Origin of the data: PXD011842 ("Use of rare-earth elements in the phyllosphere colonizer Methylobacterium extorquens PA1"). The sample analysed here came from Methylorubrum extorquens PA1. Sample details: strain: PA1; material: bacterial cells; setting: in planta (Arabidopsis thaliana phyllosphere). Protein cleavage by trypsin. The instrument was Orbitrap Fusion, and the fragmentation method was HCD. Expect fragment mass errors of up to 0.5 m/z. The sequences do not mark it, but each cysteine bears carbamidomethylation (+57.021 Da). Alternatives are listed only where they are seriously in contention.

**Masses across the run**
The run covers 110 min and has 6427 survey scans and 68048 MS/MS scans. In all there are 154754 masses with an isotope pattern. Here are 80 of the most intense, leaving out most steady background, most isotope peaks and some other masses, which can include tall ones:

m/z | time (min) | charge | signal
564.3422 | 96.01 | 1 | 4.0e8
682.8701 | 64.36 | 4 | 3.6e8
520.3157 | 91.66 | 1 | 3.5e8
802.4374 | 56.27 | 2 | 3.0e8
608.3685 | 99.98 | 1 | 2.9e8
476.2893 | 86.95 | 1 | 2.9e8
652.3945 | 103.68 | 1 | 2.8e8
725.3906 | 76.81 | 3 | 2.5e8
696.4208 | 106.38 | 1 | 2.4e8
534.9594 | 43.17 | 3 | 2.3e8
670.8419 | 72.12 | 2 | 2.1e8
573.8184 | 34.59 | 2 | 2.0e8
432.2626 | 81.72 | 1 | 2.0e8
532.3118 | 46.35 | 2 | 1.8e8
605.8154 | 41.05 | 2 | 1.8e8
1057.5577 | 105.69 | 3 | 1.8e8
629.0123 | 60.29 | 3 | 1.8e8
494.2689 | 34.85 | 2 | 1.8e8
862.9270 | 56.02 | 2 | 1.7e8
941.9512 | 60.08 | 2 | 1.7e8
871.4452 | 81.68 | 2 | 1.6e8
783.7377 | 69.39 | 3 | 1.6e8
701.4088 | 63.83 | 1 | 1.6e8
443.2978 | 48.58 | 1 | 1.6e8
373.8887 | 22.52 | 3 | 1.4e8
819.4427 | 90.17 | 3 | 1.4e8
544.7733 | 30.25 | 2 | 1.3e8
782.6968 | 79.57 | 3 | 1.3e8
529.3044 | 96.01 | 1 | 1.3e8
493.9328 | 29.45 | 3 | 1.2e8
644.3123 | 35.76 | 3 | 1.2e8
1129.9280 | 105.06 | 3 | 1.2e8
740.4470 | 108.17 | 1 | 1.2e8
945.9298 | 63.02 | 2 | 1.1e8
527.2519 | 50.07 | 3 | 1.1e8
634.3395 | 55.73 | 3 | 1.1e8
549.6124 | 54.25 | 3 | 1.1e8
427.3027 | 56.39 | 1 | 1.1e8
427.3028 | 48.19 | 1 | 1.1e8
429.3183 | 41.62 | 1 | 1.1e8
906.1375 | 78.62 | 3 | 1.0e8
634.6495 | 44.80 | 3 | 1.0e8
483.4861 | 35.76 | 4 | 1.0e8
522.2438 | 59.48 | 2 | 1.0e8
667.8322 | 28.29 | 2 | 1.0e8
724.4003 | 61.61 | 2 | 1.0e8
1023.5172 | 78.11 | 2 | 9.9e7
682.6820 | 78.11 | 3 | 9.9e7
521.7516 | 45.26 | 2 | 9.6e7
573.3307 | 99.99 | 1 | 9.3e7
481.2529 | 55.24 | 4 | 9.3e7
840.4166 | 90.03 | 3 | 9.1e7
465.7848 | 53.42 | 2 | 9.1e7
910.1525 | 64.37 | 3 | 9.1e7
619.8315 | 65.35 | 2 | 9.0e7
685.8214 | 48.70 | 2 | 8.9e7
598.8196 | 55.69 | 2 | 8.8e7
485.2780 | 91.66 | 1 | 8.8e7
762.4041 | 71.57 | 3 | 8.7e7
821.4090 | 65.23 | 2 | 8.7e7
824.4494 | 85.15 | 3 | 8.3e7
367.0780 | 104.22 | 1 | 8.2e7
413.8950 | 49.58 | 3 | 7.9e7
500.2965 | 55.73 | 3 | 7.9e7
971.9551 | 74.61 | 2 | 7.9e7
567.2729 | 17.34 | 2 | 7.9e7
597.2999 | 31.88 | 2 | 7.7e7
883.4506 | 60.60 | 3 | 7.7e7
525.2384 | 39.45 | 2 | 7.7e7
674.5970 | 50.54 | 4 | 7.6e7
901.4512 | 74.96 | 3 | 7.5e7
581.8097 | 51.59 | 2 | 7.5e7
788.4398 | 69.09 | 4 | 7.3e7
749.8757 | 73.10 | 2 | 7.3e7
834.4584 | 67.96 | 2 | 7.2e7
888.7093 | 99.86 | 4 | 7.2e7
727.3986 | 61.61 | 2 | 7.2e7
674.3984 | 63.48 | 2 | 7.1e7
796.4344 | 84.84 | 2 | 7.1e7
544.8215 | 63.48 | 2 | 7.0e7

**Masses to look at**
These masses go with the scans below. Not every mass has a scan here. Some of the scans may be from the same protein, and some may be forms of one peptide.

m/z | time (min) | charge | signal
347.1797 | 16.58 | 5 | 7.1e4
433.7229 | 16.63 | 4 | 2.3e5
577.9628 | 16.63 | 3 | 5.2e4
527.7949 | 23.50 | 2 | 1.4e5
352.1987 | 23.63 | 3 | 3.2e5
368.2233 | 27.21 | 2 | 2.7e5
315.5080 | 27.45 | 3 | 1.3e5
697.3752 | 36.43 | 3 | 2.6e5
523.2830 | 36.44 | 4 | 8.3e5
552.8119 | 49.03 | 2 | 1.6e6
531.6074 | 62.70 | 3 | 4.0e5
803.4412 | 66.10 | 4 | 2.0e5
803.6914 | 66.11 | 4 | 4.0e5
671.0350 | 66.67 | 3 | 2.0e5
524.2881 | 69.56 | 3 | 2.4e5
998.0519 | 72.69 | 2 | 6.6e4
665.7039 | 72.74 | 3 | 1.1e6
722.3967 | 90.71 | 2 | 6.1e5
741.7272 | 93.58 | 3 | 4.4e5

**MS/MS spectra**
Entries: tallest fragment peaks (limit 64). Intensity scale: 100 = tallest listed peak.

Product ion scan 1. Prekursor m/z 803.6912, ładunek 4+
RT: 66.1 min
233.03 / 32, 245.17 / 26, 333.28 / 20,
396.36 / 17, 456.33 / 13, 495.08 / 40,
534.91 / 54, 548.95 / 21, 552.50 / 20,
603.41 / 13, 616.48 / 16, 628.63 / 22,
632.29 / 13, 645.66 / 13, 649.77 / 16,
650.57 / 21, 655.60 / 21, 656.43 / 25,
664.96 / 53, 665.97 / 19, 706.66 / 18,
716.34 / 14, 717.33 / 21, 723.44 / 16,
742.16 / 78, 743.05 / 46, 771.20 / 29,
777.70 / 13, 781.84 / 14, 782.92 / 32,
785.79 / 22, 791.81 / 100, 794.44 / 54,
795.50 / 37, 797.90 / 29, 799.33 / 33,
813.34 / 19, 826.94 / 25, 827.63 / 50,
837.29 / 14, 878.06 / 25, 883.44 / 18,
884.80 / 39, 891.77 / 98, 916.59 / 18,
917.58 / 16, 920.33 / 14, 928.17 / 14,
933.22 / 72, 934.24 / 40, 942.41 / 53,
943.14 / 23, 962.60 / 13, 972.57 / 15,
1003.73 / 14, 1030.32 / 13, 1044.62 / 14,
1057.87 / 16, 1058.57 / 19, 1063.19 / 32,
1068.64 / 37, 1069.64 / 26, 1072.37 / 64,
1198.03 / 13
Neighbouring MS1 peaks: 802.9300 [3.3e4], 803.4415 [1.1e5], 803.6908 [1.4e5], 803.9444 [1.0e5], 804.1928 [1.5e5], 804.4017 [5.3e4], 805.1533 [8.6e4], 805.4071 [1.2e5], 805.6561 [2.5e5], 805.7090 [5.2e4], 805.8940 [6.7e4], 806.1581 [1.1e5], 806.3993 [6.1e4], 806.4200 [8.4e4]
Shortlist:
  RVHTGNPIRPAVLAVAETPYPSLDAEAPLR via the M+1 peak | 95%
What each peak is:
- y(4), 456.33
- y(6), 656.43
- y(7), 771.20
- y(10), 1068.64
- y(10)++, 534.91
- y(11)++, 616.48
- y(12)++, 664.96
- b(6)++, 333.28
- b(12)++, 649.77
- b(13)++, 706.66
- b(14)++, 742.16
- b(15)++, 791.81
- b(16)++, 826.94
- b(17)++, 891.77
- b(18)++, 942.41
- b(18)+++, 628.63
- b(20)++, 1072.37
- b(18)-H2O++, 933.22
- b(20)-H2O++, 1063.19
- y(10) M+1, 1069.64

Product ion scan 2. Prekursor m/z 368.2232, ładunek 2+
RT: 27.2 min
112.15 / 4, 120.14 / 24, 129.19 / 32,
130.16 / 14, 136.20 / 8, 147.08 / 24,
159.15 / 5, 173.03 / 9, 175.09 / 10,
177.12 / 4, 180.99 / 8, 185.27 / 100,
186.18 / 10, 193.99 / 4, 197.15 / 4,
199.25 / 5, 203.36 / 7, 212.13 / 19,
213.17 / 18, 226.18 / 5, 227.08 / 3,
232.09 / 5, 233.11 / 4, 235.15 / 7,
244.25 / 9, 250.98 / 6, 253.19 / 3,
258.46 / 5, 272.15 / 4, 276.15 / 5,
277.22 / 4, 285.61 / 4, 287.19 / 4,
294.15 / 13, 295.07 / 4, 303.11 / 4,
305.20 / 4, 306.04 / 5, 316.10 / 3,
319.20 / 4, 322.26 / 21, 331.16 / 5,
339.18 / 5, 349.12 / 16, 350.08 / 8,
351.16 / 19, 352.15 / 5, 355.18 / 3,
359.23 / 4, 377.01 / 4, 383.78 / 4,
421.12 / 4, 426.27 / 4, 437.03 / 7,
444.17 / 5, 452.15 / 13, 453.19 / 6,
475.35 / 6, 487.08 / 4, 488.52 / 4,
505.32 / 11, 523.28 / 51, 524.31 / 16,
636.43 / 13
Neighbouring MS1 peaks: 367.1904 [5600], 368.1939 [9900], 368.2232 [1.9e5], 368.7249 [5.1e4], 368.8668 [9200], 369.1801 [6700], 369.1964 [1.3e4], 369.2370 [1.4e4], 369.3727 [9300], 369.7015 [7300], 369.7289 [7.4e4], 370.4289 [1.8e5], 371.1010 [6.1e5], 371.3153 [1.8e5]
Shortlist:
  VIATGFK | 95%
What each peak is:
- y(1), 147.08
- y(2), 294.15
- y(3), 351.16
- y(4), 452.15
- y(5), 523.28
- y(6), 636.43
- b(2), 213.17
- y(1)-H2O, 129.19
- y(2)-H2O, 276.15
- a(2), 185.27
- immonium F, 120.14
- y(3) M+1, 352.15
- y(5) M+1, 524.31

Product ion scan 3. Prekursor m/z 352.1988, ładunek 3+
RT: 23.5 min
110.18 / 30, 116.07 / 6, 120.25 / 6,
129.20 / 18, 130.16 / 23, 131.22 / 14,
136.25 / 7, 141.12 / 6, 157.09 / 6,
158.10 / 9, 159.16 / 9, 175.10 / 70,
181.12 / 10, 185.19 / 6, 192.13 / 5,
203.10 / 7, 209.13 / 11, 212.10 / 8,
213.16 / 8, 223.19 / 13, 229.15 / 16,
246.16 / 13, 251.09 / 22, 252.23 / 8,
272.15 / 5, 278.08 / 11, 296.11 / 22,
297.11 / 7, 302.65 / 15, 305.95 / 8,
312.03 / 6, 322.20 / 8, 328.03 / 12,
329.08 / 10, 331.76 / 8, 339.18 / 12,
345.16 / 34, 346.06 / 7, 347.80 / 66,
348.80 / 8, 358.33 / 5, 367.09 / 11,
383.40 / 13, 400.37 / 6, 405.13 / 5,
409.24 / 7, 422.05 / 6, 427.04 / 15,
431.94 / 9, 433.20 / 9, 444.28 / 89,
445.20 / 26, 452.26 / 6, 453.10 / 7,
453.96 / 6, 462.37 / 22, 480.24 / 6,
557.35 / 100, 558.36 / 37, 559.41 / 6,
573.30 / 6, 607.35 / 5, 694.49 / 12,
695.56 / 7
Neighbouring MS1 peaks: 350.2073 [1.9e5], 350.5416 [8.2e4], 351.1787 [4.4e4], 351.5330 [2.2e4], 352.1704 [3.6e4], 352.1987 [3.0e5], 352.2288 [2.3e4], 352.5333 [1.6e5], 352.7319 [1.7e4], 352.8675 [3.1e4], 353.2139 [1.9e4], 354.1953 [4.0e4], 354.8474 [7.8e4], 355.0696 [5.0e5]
Shortlist:
  MASAHLVVAR | 99%
What each peak is:
- y(1), 175.10
- y(2), 246.16
- y(3), 345.16
- y(4), 444.28
- y(5), 557.35
- y(6), 694.49
- y(6)++, 347.80
- y(7)++, 383.40
- y(8)++, 427.04
- y(9)++, 462.37
- b(2), 203.10
- y(1)-H2O, 157.09
- y(1)-NH3, 158.10
- y(2)-NH3, 229.15
- b(3)-H2O, 272.15
- b(9)-H2O++, 431.94
- immonium H, 110.18
- y(4) M+1, 445.20
- y(5) M+1, 558.36

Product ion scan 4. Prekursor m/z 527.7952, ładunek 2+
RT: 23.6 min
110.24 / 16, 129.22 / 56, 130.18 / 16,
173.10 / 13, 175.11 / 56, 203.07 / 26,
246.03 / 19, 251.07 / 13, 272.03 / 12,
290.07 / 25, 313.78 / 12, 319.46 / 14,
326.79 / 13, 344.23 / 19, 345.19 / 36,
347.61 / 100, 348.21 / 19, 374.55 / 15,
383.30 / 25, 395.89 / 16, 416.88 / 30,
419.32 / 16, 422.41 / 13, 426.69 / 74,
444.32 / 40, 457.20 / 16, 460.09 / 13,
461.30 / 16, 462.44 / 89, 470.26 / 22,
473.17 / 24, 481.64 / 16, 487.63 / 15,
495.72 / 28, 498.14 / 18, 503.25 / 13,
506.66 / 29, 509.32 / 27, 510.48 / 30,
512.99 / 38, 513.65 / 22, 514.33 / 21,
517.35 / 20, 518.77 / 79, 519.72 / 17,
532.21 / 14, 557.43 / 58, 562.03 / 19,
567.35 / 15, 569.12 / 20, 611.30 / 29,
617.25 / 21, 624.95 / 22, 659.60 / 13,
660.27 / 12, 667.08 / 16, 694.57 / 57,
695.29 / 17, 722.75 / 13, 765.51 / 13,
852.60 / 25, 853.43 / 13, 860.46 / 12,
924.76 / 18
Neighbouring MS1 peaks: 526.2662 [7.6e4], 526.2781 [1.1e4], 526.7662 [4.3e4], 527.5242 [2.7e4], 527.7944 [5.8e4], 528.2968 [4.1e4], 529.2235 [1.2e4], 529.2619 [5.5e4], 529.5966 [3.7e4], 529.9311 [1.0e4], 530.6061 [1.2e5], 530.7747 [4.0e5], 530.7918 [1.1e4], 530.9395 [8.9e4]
Same neutral mass as scan 3, at another charge and at about the same time. Recurring here: scan 3's y(3), y(4), y(5), y(6), y(6)++, y(7)++, y(8)++ and y(9)++.
Shortlist:
  MASAHLVVAR | 99%
What each peak is:
- y(2), 246.03
- y(3), 345.19
- y(4), 444.32
- y(5), 557.43
- y(6), 694.57
- y(6)++, 347.61
- y(7), 765.51
- y(7)++, 383.30
- y(8), 852.60
- y(8)++, 426.69
- y(9)++, 462.44
- b(2), 203.07
- b(3), 290.07
- b(5), 498.14
- b(6), 611.30
- b(3)-H2O, 272.03
- a(5), 470.26
- y(1) or a(2), 175.11
- parent-H2O++, 518.77
- y(8) M+1, 853.43

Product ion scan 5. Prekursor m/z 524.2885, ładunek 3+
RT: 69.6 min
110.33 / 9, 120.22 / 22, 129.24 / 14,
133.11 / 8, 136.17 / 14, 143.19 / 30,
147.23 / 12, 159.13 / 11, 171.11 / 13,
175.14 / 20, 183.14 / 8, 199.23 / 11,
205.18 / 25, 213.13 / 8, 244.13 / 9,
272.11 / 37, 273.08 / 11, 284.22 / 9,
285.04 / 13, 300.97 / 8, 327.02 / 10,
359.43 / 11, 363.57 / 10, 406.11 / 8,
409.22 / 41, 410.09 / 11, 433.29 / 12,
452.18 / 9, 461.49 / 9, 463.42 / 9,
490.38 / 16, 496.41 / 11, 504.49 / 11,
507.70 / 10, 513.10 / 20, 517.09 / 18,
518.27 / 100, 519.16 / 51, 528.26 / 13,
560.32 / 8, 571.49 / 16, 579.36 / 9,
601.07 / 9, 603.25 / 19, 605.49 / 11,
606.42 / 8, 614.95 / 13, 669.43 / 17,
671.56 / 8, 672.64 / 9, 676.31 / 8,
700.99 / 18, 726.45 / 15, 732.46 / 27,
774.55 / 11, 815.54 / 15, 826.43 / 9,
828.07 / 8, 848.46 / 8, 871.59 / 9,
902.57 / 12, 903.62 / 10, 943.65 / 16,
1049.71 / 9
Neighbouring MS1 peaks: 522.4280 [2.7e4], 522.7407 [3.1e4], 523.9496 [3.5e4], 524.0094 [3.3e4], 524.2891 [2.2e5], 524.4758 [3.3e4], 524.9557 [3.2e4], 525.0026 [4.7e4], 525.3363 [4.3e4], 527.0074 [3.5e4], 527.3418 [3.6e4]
Shortlist:
  [Gln->pyro-Glu]-QALHAVELGFLHPR | 99%
What each peak is:
- y(1), 175.14
- y(2), 272.11
- y(3), 409.22
- y(3)++, 205.18
- y(5), 669.43
- y(6), 726.45
- b(2), 183.14
- b(4), 433.29
- b(6), 603.25
- b(7), 732.46
- b(9), 902.57
- parent-H2O+++, 518.27
- immonium F, 120.22
- y(3) M+1, 410.09

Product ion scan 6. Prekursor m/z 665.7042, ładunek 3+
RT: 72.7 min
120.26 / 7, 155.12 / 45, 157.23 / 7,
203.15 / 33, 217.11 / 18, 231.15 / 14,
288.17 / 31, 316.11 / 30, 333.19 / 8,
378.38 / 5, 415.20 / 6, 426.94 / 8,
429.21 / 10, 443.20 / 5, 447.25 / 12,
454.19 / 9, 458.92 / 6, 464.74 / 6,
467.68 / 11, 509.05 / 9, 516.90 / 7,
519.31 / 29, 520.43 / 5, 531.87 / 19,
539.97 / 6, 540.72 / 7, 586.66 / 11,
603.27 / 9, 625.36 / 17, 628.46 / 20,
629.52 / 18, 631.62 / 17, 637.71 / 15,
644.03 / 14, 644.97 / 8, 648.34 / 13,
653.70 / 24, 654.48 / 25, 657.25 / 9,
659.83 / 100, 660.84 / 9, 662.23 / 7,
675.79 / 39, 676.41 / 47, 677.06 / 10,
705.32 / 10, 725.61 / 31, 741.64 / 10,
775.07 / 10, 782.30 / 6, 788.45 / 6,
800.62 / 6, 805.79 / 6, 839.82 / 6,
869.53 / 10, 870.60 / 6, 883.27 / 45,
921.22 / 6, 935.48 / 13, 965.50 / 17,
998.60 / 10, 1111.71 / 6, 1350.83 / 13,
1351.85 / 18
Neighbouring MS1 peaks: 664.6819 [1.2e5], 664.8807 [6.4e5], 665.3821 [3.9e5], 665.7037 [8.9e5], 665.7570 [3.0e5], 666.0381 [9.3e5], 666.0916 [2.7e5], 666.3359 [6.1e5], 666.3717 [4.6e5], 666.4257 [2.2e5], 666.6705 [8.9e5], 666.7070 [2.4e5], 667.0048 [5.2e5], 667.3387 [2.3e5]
Shortlist:
  VMSEVVPAAIEKLPQDLR | 99%
What each peak is:
- y(2), 288.17
- y(5), 628.46
- y(6), 741.64
- y(7), 869.53
- y(8), 998.60
- y(9), 1111.71
- y(12), 1350.83
- y(12)++, 675.79
- y(13)++, 725.61
- y(14)++, 775.07
- y(15)++, 839.82
- y(16)++, 883.27
- b(2), 231.15
- b(4), 447.25
- y(1)-H2O, 157.23
- b(4)-H2O, 429.21
- a(2), 203.15
- parent-H2O+++, 659.83
- y(7) M+1, 870.60

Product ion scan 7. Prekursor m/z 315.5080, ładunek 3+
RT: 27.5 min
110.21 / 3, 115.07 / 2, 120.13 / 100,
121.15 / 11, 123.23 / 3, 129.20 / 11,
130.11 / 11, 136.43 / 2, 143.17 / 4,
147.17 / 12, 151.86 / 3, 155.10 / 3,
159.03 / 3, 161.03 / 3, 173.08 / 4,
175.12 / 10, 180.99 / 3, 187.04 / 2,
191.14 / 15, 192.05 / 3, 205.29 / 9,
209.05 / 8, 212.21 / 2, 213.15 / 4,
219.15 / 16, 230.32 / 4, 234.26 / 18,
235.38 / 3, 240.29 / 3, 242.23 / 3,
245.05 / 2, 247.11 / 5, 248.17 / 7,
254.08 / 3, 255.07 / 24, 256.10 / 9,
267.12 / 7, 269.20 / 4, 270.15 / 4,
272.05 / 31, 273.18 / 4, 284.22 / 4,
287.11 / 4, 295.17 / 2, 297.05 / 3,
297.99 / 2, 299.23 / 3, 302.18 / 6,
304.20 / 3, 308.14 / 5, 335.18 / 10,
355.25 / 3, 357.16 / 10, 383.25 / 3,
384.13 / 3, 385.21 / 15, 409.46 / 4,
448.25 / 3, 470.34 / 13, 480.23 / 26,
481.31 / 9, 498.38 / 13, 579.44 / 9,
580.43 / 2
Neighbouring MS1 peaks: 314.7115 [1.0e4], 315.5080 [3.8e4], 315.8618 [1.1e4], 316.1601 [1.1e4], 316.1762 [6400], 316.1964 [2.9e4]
Shortlist: unassigned

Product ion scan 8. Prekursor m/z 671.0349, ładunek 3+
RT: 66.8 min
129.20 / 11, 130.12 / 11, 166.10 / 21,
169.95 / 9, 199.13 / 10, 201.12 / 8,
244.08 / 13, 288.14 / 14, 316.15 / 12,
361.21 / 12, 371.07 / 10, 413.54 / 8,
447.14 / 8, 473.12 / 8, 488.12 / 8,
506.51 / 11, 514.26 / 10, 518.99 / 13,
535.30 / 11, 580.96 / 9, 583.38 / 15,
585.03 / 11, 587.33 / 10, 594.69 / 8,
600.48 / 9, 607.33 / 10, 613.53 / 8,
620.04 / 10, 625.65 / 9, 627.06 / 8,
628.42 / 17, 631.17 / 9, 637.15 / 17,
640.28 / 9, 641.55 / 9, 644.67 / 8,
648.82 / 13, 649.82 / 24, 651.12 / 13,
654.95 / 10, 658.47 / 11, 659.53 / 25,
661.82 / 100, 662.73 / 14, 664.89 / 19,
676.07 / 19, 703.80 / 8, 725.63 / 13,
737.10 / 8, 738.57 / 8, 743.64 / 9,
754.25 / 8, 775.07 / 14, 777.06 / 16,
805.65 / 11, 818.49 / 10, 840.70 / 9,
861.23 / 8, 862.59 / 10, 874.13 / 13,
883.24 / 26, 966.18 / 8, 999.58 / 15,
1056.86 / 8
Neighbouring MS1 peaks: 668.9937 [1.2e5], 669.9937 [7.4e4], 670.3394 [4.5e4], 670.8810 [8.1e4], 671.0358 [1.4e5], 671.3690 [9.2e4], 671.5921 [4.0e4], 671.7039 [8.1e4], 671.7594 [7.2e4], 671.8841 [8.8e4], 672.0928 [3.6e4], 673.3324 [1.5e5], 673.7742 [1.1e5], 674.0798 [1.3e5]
Against scan 6, the neutral mass is about 15.99 Da heavier. Recurring here: scan 6's y(2), y(5), y(12)++, y(13)++, y(14)++ and y(16)++.
Shortlist:
  VM[Oxidation]SEVVPAAIEKLPQDLR | 90%
What each peak is:
- y(2), 288.14
- y(5), 628.42
- y(12)++, 676.07
- y(13)++, 725.63
- y(14)++, 775.07
- y(16)++, 883.24
- b(6), 661.82
- b(16)++, 862.59
- b(3)-H2O, 316.15
- b(12)-H2O++, 627.06
- b(6) M+1, 662.73

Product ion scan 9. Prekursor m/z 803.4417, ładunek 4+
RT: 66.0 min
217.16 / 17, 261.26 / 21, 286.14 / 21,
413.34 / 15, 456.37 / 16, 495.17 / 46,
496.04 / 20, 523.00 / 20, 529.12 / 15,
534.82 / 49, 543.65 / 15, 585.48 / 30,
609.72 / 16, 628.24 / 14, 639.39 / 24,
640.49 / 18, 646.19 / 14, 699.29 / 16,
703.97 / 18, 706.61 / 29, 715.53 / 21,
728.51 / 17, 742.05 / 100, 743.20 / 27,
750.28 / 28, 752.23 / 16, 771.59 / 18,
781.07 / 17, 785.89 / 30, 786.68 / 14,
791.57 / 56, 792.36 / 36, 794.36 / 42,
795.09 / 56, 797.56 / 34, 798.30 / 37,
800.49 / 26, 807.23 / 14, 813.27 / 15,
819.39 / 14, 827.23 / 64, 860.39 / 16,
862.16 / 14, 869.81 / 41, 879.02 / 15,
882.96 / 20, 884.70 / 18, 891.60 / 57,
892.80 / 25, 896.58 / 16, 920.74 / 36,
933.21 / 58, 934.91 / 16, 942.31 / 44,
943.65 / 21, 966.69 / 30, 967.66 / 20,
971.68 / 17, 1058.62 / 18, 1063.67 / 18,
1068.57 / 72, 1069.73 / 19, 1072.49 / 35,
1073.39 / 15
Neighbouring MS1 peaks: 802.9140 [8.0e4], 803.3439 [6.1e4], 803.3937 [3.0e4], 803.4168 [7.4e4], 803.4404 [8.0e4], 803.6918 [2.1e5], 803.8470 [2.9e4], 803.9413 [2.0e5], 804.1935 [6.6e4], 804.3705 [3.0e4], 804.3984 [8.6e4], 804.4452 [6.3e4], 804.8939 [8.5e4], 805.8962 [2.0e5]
Shortlist:
  RVHTGNPIRPAVLAVAETPYPSLDAEAPLR | 90%
What each peak is:
- y(4), 456.37
- y(5), 585.48
- y(7), 771.59
- y(9), 971.68
- y(10), 1068.57
- y(10)++, 534.82
- b(13)++, 706.61
- b(14)++, 742.05
- b(15)++, 791.57
- b(16)++, 827.23
- b(17)++, 891.60
- b(18)++, 942.31
- b(20)++, 1072.49
- y(6)-NH3, 639.39
- b(18)-H2O++, 933.21
- y(10) M+1, 1069.73

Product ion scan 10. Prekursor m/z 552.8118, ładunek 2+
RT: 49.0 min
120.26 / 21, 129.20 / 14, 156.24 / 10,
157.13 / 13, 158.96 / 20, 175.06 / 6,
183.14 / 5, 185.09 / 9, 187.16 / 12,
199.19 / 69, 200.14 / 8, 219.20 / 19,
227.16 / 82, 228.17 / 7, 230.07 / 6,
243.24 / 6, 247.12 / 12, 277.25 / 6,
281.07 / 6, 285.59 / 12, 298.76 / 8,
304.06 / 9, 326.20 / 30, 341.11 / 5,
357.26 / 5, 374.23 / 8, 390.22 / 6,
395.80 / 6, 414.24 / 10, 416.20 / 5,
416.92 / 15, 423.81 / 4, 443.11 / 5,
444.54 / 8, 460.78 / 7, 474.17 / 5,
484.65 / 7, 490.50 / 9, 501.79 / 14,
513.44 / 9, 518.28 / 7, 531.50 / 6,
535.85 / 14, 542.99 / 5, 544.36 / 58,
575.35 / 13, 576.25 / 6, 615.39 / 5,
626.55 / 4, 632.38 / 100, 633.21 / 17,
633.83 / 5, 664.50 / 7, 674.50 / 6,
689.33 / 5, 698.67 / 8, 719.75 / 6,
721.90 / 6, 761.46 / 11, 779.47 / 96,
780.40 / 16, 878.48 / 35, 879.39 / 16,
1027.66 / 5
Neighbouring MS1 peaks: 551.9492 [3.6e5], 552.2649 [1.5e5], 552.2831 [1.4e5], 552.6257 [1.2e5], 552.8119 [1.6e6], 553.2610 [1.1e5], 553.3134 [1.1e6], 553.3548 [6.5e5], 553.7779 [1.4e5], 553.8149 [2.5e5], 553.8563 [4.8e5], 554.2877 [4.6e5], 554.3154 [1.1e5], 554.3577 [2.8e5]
Shortlist:
  LLVFGGSQGAR | 99%
What each peak is:
- y(1), 175.06
- y(5), 518.28
- y(6), 575.35
- y(7), 632.38
- y(8), 779.47
- y(8)++, 390.22
- y(9), 878.48
- b(2), 227.16
- b(3), 326.20
- b(7), 674.50
- y(1)-H2O, 157.13
- y(4)-NH3, 414.24
- y(7)-NH3, 615.39
- y(8)-H2O, 761.46
- a(2), 199.19
- immonium F, 120.26
- y(6) M+1, 576.25
- y(7) M+1, 633.21
- y(8) M+1, 780.40
- y(9) M+1, 879.39

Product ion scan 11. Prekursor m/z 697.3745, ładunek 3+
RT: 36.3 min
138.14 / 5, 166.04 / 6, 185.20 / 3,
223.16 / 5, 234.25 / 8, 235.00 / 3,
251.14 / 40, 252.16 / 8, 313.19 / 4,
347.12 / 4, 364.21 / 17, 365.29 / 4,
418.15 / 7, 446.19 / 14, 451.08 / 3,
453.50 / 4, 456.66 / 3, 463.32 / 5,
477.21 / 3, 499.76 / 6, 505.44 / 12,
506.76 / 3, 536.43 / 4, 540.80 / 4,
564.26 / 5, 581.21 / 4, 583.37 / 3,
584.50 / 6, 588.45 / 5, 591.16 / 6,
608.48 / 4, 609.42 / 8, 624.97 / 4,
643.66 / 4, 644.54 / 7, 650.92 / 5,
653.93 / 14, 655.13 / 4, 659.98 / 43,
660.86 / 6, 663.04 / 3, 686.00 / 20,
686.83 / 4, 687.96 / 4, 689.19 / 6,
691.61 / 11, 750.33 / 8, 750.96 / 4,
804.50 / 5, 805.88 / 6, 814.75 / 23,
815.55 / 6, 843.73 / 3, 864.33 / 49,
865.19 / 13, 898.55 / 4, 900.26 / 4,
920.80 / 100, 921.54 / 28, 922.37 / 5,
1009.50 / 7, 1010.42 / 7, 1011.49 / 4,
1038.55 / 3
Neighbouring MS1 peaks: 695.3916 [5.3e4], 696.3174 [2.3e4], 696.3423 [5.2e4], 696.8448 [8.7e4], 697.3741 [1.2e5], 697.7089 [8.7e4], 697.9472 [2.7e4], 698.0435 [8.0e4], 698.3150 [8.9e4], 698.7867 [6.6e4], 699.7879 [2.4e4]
Shortlist:
  LHLVQQARPEDLTATQNR | 90%
What each peak is:
- y(11)++, 650.92
- y(13)++, 750.33
- y(14)++, 814.75
- y(15)++, 864.33
- y(16)++, 920.80
- y(17)+++, 659.98
- b(2), 251.14
- b(3), 364.21
- b(4), 463.32
- b(11)++, 644.54
- y(17)-H2O+++, 653.93
- a(2), 223.16
- parent-H2O+++, 691.61
- b(3) M+1, 365.29

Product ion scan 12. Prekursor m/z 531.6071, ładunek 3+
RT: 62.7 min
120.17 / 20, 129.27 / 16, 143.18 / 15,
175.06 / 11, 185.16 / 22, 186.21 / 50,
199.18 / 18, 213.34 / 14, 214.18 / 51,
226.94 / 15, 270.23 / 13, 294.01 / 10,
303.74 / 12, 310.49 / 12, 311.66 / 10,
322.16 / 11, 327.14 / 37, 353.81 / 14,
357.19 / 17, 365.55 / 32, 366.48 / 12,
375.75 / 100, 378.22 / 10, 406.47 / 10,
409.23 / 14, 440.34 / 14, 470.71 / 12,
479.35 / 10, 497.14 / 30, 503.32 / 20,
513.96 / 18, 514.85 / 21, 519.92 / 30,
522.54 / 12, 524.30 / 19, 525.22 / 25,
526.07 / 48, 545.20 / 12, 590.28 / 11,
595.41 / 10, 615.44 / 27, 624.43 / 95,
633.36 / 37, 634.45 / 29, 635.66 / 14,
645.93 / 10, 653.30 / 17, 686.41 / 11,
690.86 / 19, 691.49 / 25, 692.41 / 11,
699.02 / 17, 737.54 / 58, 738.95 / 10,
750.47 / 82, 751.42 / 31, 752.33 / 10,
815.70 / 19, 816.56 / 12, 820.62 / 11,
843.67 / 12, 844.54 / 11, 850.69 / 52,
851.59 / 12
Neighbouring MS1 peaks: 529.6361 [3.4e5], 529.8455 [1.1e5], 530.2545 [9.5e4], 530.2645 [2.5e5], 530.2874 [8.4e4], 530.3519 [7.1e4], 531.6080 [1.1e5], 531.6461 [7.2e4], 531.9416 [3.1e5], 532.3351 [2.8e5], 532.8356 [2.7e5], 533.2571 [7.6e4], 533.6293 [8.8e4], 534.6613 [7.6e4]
Shortlist:
  LRFESPLPEDFSR | 99%
What each peak is:
- y(1), 175.06
- y(3), 409.23
- y(5), 653.30
- y(5)++, 327.14
- y(6), 750.47
- y(6)++, 375.75
- b(2), 270.23
- b(5), 633.36
- b(6)++, 365.55
- b(7), 843.67
- b(8)++, 470.71
- b(5)-H2O, 615.44
- y(4) or y(9)++, 524.30
- immonium F, 120.17
- y(6) M+1, 751.42

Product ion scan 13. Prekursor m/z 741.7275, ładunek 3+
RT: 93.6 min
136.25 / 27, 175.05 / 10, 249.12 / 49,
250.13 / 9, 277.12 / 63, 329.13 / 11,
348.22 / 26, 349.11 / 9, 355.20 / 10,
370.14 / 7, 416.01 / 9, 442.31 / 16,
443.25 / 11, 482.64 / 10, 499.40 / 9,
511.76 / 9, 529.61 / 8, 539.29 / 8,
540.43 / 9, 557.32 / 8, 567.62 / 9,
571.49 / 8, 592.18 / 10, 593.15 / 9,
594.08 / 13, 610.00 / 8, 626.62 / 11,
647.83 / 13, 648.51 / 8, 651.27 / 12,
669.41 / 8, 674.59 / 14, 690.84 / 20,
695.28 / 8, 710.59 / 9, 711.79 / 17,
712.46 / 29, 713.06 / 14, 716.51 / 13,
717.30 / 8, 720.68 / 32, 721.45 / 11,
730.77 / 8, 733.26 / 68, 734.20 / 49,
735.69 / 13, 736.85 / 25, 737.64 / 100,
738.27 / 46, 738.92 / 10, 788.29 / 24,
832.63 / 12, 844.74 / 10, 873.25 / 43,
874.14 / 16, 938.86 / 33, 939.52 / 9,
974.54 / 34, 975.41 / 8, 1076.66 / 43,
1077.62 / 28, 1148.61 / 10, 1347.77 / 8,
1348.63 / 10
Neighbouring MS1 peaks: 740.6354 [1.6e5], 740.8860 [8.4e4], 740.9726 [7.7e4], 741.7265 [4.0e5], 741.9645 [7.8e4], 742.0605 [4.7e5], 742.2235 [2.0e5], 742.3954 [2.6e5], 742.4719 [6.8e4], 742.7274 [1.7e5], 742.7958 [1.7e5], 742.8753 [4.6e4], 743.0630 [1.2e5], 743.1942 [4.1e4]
Shortlist:
  YLAMGLGGIEAAPFFKDLPGR | 99%
What each peak is:
- y(1), 175.05
- y(3), 329.13
- y(4), 442.31
- y(5), 557.32
- y(7), 832.63
- y(9), 1076.66
- y(11)++, 610.00
- y(12), 1347.77
- y(12)++, 674.59
- y(13)++, 730.77
- y(15)++, 788.29
- y(16)++, 844.74
- y(17)++, 873.25
- y(18)++, 938.86
- b(2), 277.12
- b(3), 348.22
- a(2), 249.12
- y(9) M+1, 1077.62

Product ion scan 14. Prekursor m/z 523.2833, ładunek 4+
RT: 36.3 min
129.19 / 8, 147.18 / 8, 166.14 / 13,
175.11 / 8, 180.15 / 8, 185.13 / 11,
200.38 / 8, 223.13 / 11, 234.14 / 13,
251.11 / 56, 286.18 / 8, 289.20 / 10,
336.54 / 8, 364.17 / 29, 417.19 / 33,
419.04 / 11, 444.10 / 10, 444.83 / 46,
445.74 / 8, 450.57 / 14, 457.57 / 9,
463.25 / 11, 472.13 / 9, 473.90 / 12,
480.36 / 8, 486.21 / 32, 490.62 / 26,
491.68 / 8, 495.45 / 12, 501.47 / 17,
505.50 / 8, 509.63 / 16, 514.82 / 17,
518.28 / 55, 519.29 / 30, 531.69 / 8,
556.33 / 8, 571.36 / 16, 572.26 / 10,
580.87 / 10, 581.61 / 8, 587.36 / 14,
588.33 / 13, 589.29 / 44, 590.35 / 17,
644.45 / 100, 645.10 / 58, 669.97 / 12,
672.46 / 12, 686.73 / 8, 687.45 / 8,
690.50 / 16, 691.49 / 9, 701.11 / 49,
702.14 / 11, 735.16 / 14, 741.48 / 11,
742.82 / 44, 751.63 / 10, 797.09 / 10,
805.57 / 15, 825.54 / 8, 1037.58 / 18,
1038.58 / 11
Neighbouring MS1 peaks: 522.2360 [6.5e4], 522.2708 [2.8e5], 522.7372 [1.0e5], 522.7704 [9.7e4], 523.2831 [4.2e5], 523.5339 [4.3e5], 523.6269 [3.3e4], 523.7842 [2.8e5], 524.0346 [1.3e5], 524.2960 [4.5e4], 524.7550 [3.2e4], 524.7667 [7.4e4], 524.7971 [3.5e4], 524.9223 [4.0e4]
The same neutral mass as scan 11, at another charge and at about the same time. Shared peaks include that scan's b(2), b(3), b(4) and b(11)++.
Shortlist:
  LHLVQQARPEDLTATQNR | 99%
What each peak is:
- y(1), 175.11
- y(2), 289.20
- y(3), 417.19
- y(4), 518.28
- y(5), 589.29
- y(12)++, 686.73
- b(2), 251.11
- b(3), 364.17
- b(4), 463.25
- b(8)++, 473.90
- b(11)++, 644.45
- b(12)++, 701.11
- b(13)++, 751.63
- y(13)-H2O++, 741.48
- y(14)-H2O++, 805.57
- a(2), 223.13
- y(5) M+1, 590.35

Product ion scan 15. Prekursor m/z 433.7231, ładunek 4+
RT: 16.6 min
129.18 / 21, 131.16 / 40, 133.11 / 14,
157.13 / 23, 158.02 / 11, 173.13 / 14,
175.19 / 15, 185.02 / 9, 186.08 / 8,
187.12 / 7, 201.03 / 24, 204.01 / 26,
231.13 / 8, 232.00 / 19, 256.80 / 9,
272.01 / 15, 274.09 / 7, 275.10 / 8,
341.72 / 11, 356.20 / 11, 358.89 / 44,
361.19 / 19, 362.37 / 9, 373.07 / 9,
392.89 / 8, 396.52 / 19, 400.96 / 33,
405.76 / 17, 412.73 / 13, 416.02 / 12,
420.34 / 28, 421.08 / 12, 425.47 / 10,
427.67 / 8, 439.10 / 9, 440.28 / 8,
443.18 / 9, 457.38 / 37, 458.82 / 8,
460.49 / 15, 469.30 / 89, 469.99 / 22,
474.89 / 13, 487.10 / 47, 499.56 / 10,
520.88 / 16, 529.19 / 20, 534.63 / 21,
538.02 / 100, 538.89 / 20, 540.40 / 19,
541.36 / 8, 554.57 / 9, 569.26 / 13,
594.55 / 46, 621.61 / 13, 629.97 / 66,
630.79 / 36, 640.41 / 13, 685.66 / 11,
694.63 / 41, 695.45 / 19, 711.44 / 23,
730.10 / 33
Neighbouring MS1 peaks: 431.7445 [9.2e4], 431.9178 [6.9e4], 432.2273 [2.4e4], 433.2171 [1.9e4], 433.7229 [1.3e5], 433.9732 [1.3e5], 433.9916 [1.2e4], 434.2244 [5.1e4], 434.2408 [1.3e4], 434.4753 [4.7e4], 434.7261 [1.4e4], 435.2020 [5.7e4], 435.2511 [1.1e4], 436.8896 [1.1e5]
Shortlist:
  LCAEAIHHAAERPTR | 99%
What each peak is:
- y(1), 175.19
- y(3), 373.07
- y(7)++, 400.96
- y(8)++, 469.30
- y(10)++, 594.55
- y(11)++, 629.97
- y(12)++, 694.63
- y(13)++, 730.10
- y(13)+++, 487.10
- b(2), 274.09
- y(1)-H2O, 157.13
- y(9)+++ or b(10)+++, 358.89
- y(9)++ or b(10)++, 538.02
- b(6)-H2O or y(5)-H2O, 640.41

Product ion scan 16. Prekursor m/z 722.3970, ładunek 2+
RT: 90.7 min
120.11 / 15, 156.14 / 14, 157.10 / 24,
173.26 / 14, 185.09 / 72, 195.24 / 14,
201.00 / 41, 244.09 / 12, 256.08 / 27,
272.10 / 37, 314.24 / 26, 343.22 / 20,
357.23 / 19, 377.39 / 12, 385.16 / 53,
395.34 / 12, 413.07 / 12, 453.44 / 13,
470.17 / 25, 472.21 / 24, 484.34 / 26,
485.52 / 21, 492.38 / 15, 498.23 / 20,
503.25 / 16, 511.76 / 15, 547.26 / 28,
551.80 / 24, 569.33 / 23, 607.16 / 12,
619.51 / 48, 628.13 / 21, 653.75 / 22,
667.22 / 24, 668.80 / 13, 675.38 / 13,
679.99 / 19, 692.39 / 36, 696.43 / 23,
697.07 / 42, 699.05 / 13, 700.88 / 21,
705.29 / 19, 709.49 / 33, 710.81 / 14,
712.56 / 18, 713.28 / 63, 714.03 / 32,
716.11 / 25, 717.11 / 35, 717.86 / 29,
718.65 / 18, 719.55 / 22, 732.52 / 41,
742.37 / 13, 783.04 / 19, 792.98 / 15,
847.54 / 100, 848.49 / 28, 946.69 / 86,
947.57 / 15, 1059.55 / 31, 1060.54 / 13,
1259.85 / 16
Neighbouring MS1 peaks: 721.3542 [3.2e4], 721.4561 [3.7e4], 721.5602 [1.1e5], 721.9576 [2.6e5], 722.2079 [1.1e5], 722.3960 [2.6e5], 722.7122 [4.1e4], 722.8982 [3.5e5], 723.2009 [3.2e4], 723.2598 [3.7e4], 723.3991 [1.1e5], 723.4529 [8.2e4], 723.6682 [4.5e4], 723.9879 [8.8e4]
Shortlist:
  LAAELVDLFEAPR | 99%
What each peak is:
- y(2), 272.10
- y(3), 343.22
- y(4), 472.21
- y(5), 619.51
- y(6), 732.52
- y(7), 847.54
- y(8), 946.69
- y(9), 1059.55
- y(11), 1259.85
- b(2), 185.09
- b(3), 256.08
- b(4), 385.16
- b(5), 498.23
- a(4), 357.23
- a(5), 470.17
- a(2) or y(1)-H2O, 157.10
- parent-H2O++, 713.28
- immonium F, 120.11
- y(7) M+1, 848.49
- y(8) M+1, 947.57
- y(9) M+1, 1060.54

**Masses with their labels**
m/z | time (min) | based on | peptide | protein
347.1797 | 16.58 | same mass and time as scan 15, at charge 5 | LCAEAIHHAAERPTR | SDR family NAD(P)-dependent oxidoreductase (A0AAX3WG03)
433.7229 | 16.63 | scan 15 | LCAEAIHHAAERPTR | SDR family NAD(P)-dependent oxidoreductase (A0AAX3WG03)
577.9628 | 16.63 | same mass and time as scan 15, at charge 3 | LCAEAIHHAAERPTR | SDR family NAD(P)-dependent oxidoreductase (A0AAX3WG03)
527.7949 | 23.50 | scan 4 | MASAHLVVAR | murG
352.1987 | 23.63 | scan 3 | MASAHLVVAR | murG
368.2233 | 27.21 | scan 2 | VIATGFK | murG
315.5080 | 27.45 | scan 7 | unknown | -
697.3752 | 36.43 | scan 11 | LHLVQQARPEDLTATQNR | murG
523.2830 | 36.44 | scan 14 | LHLVQQARPEDLTATQNR | murG
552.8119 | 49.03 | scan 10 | LLVFGGSQGAR | murG
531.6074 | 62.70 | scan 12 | LRFESPLPEDFSR | rluD
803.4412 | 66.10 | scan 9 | RVHTGNPIRPAVLAVAETPYPSLDAEAPLR | murG
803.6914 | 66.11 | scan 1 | RVHTGNPIRPAVLAVAETPYPSLDAEAPLR via the M+1 peak | murG
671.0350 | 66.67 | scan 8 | VM[Oxidation]SEVVPAAIEKLPQDLR | murG
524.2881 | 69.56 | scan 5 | [Gln->pyro-Glu]-QALHAVELGFLHPR | rluD
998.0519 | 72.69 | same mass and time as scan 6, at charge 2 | VMSEVVPAAIEKLPQDLR | murG
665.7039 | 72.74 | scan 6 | VMSEVVPAAIEKLPQDLR | murG
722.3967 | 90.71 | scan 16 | LAAELVDLFEAPR | murG
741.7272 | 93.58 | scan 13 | YLAMGLGGIEAAPFFKDLPGR | murG

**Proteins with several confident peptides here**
- Scans 1, 2, 3, 4, 6, 8, 9, 10, 11, 13, 14 and 16: 8 peptides of UDP-N-acetylglucosamine--N-acetylmuramyl-(pentapeptide) pyrophosphoryl-undecaprenol N-acetylglucosamine transferase (murG, A9VWV3, Methylorubrum extorquens). These scans cover residues 142-148, 161-219, 222-270 and 325-337 of its 369 residues.
- Scans 5 and 12: 2 peptides of Pseudouridine synthase (rluD, A0A2N9AWN0, Methylorubrum extorquens). These scans cover residues 307-320 and 325-337 of its 343 residues.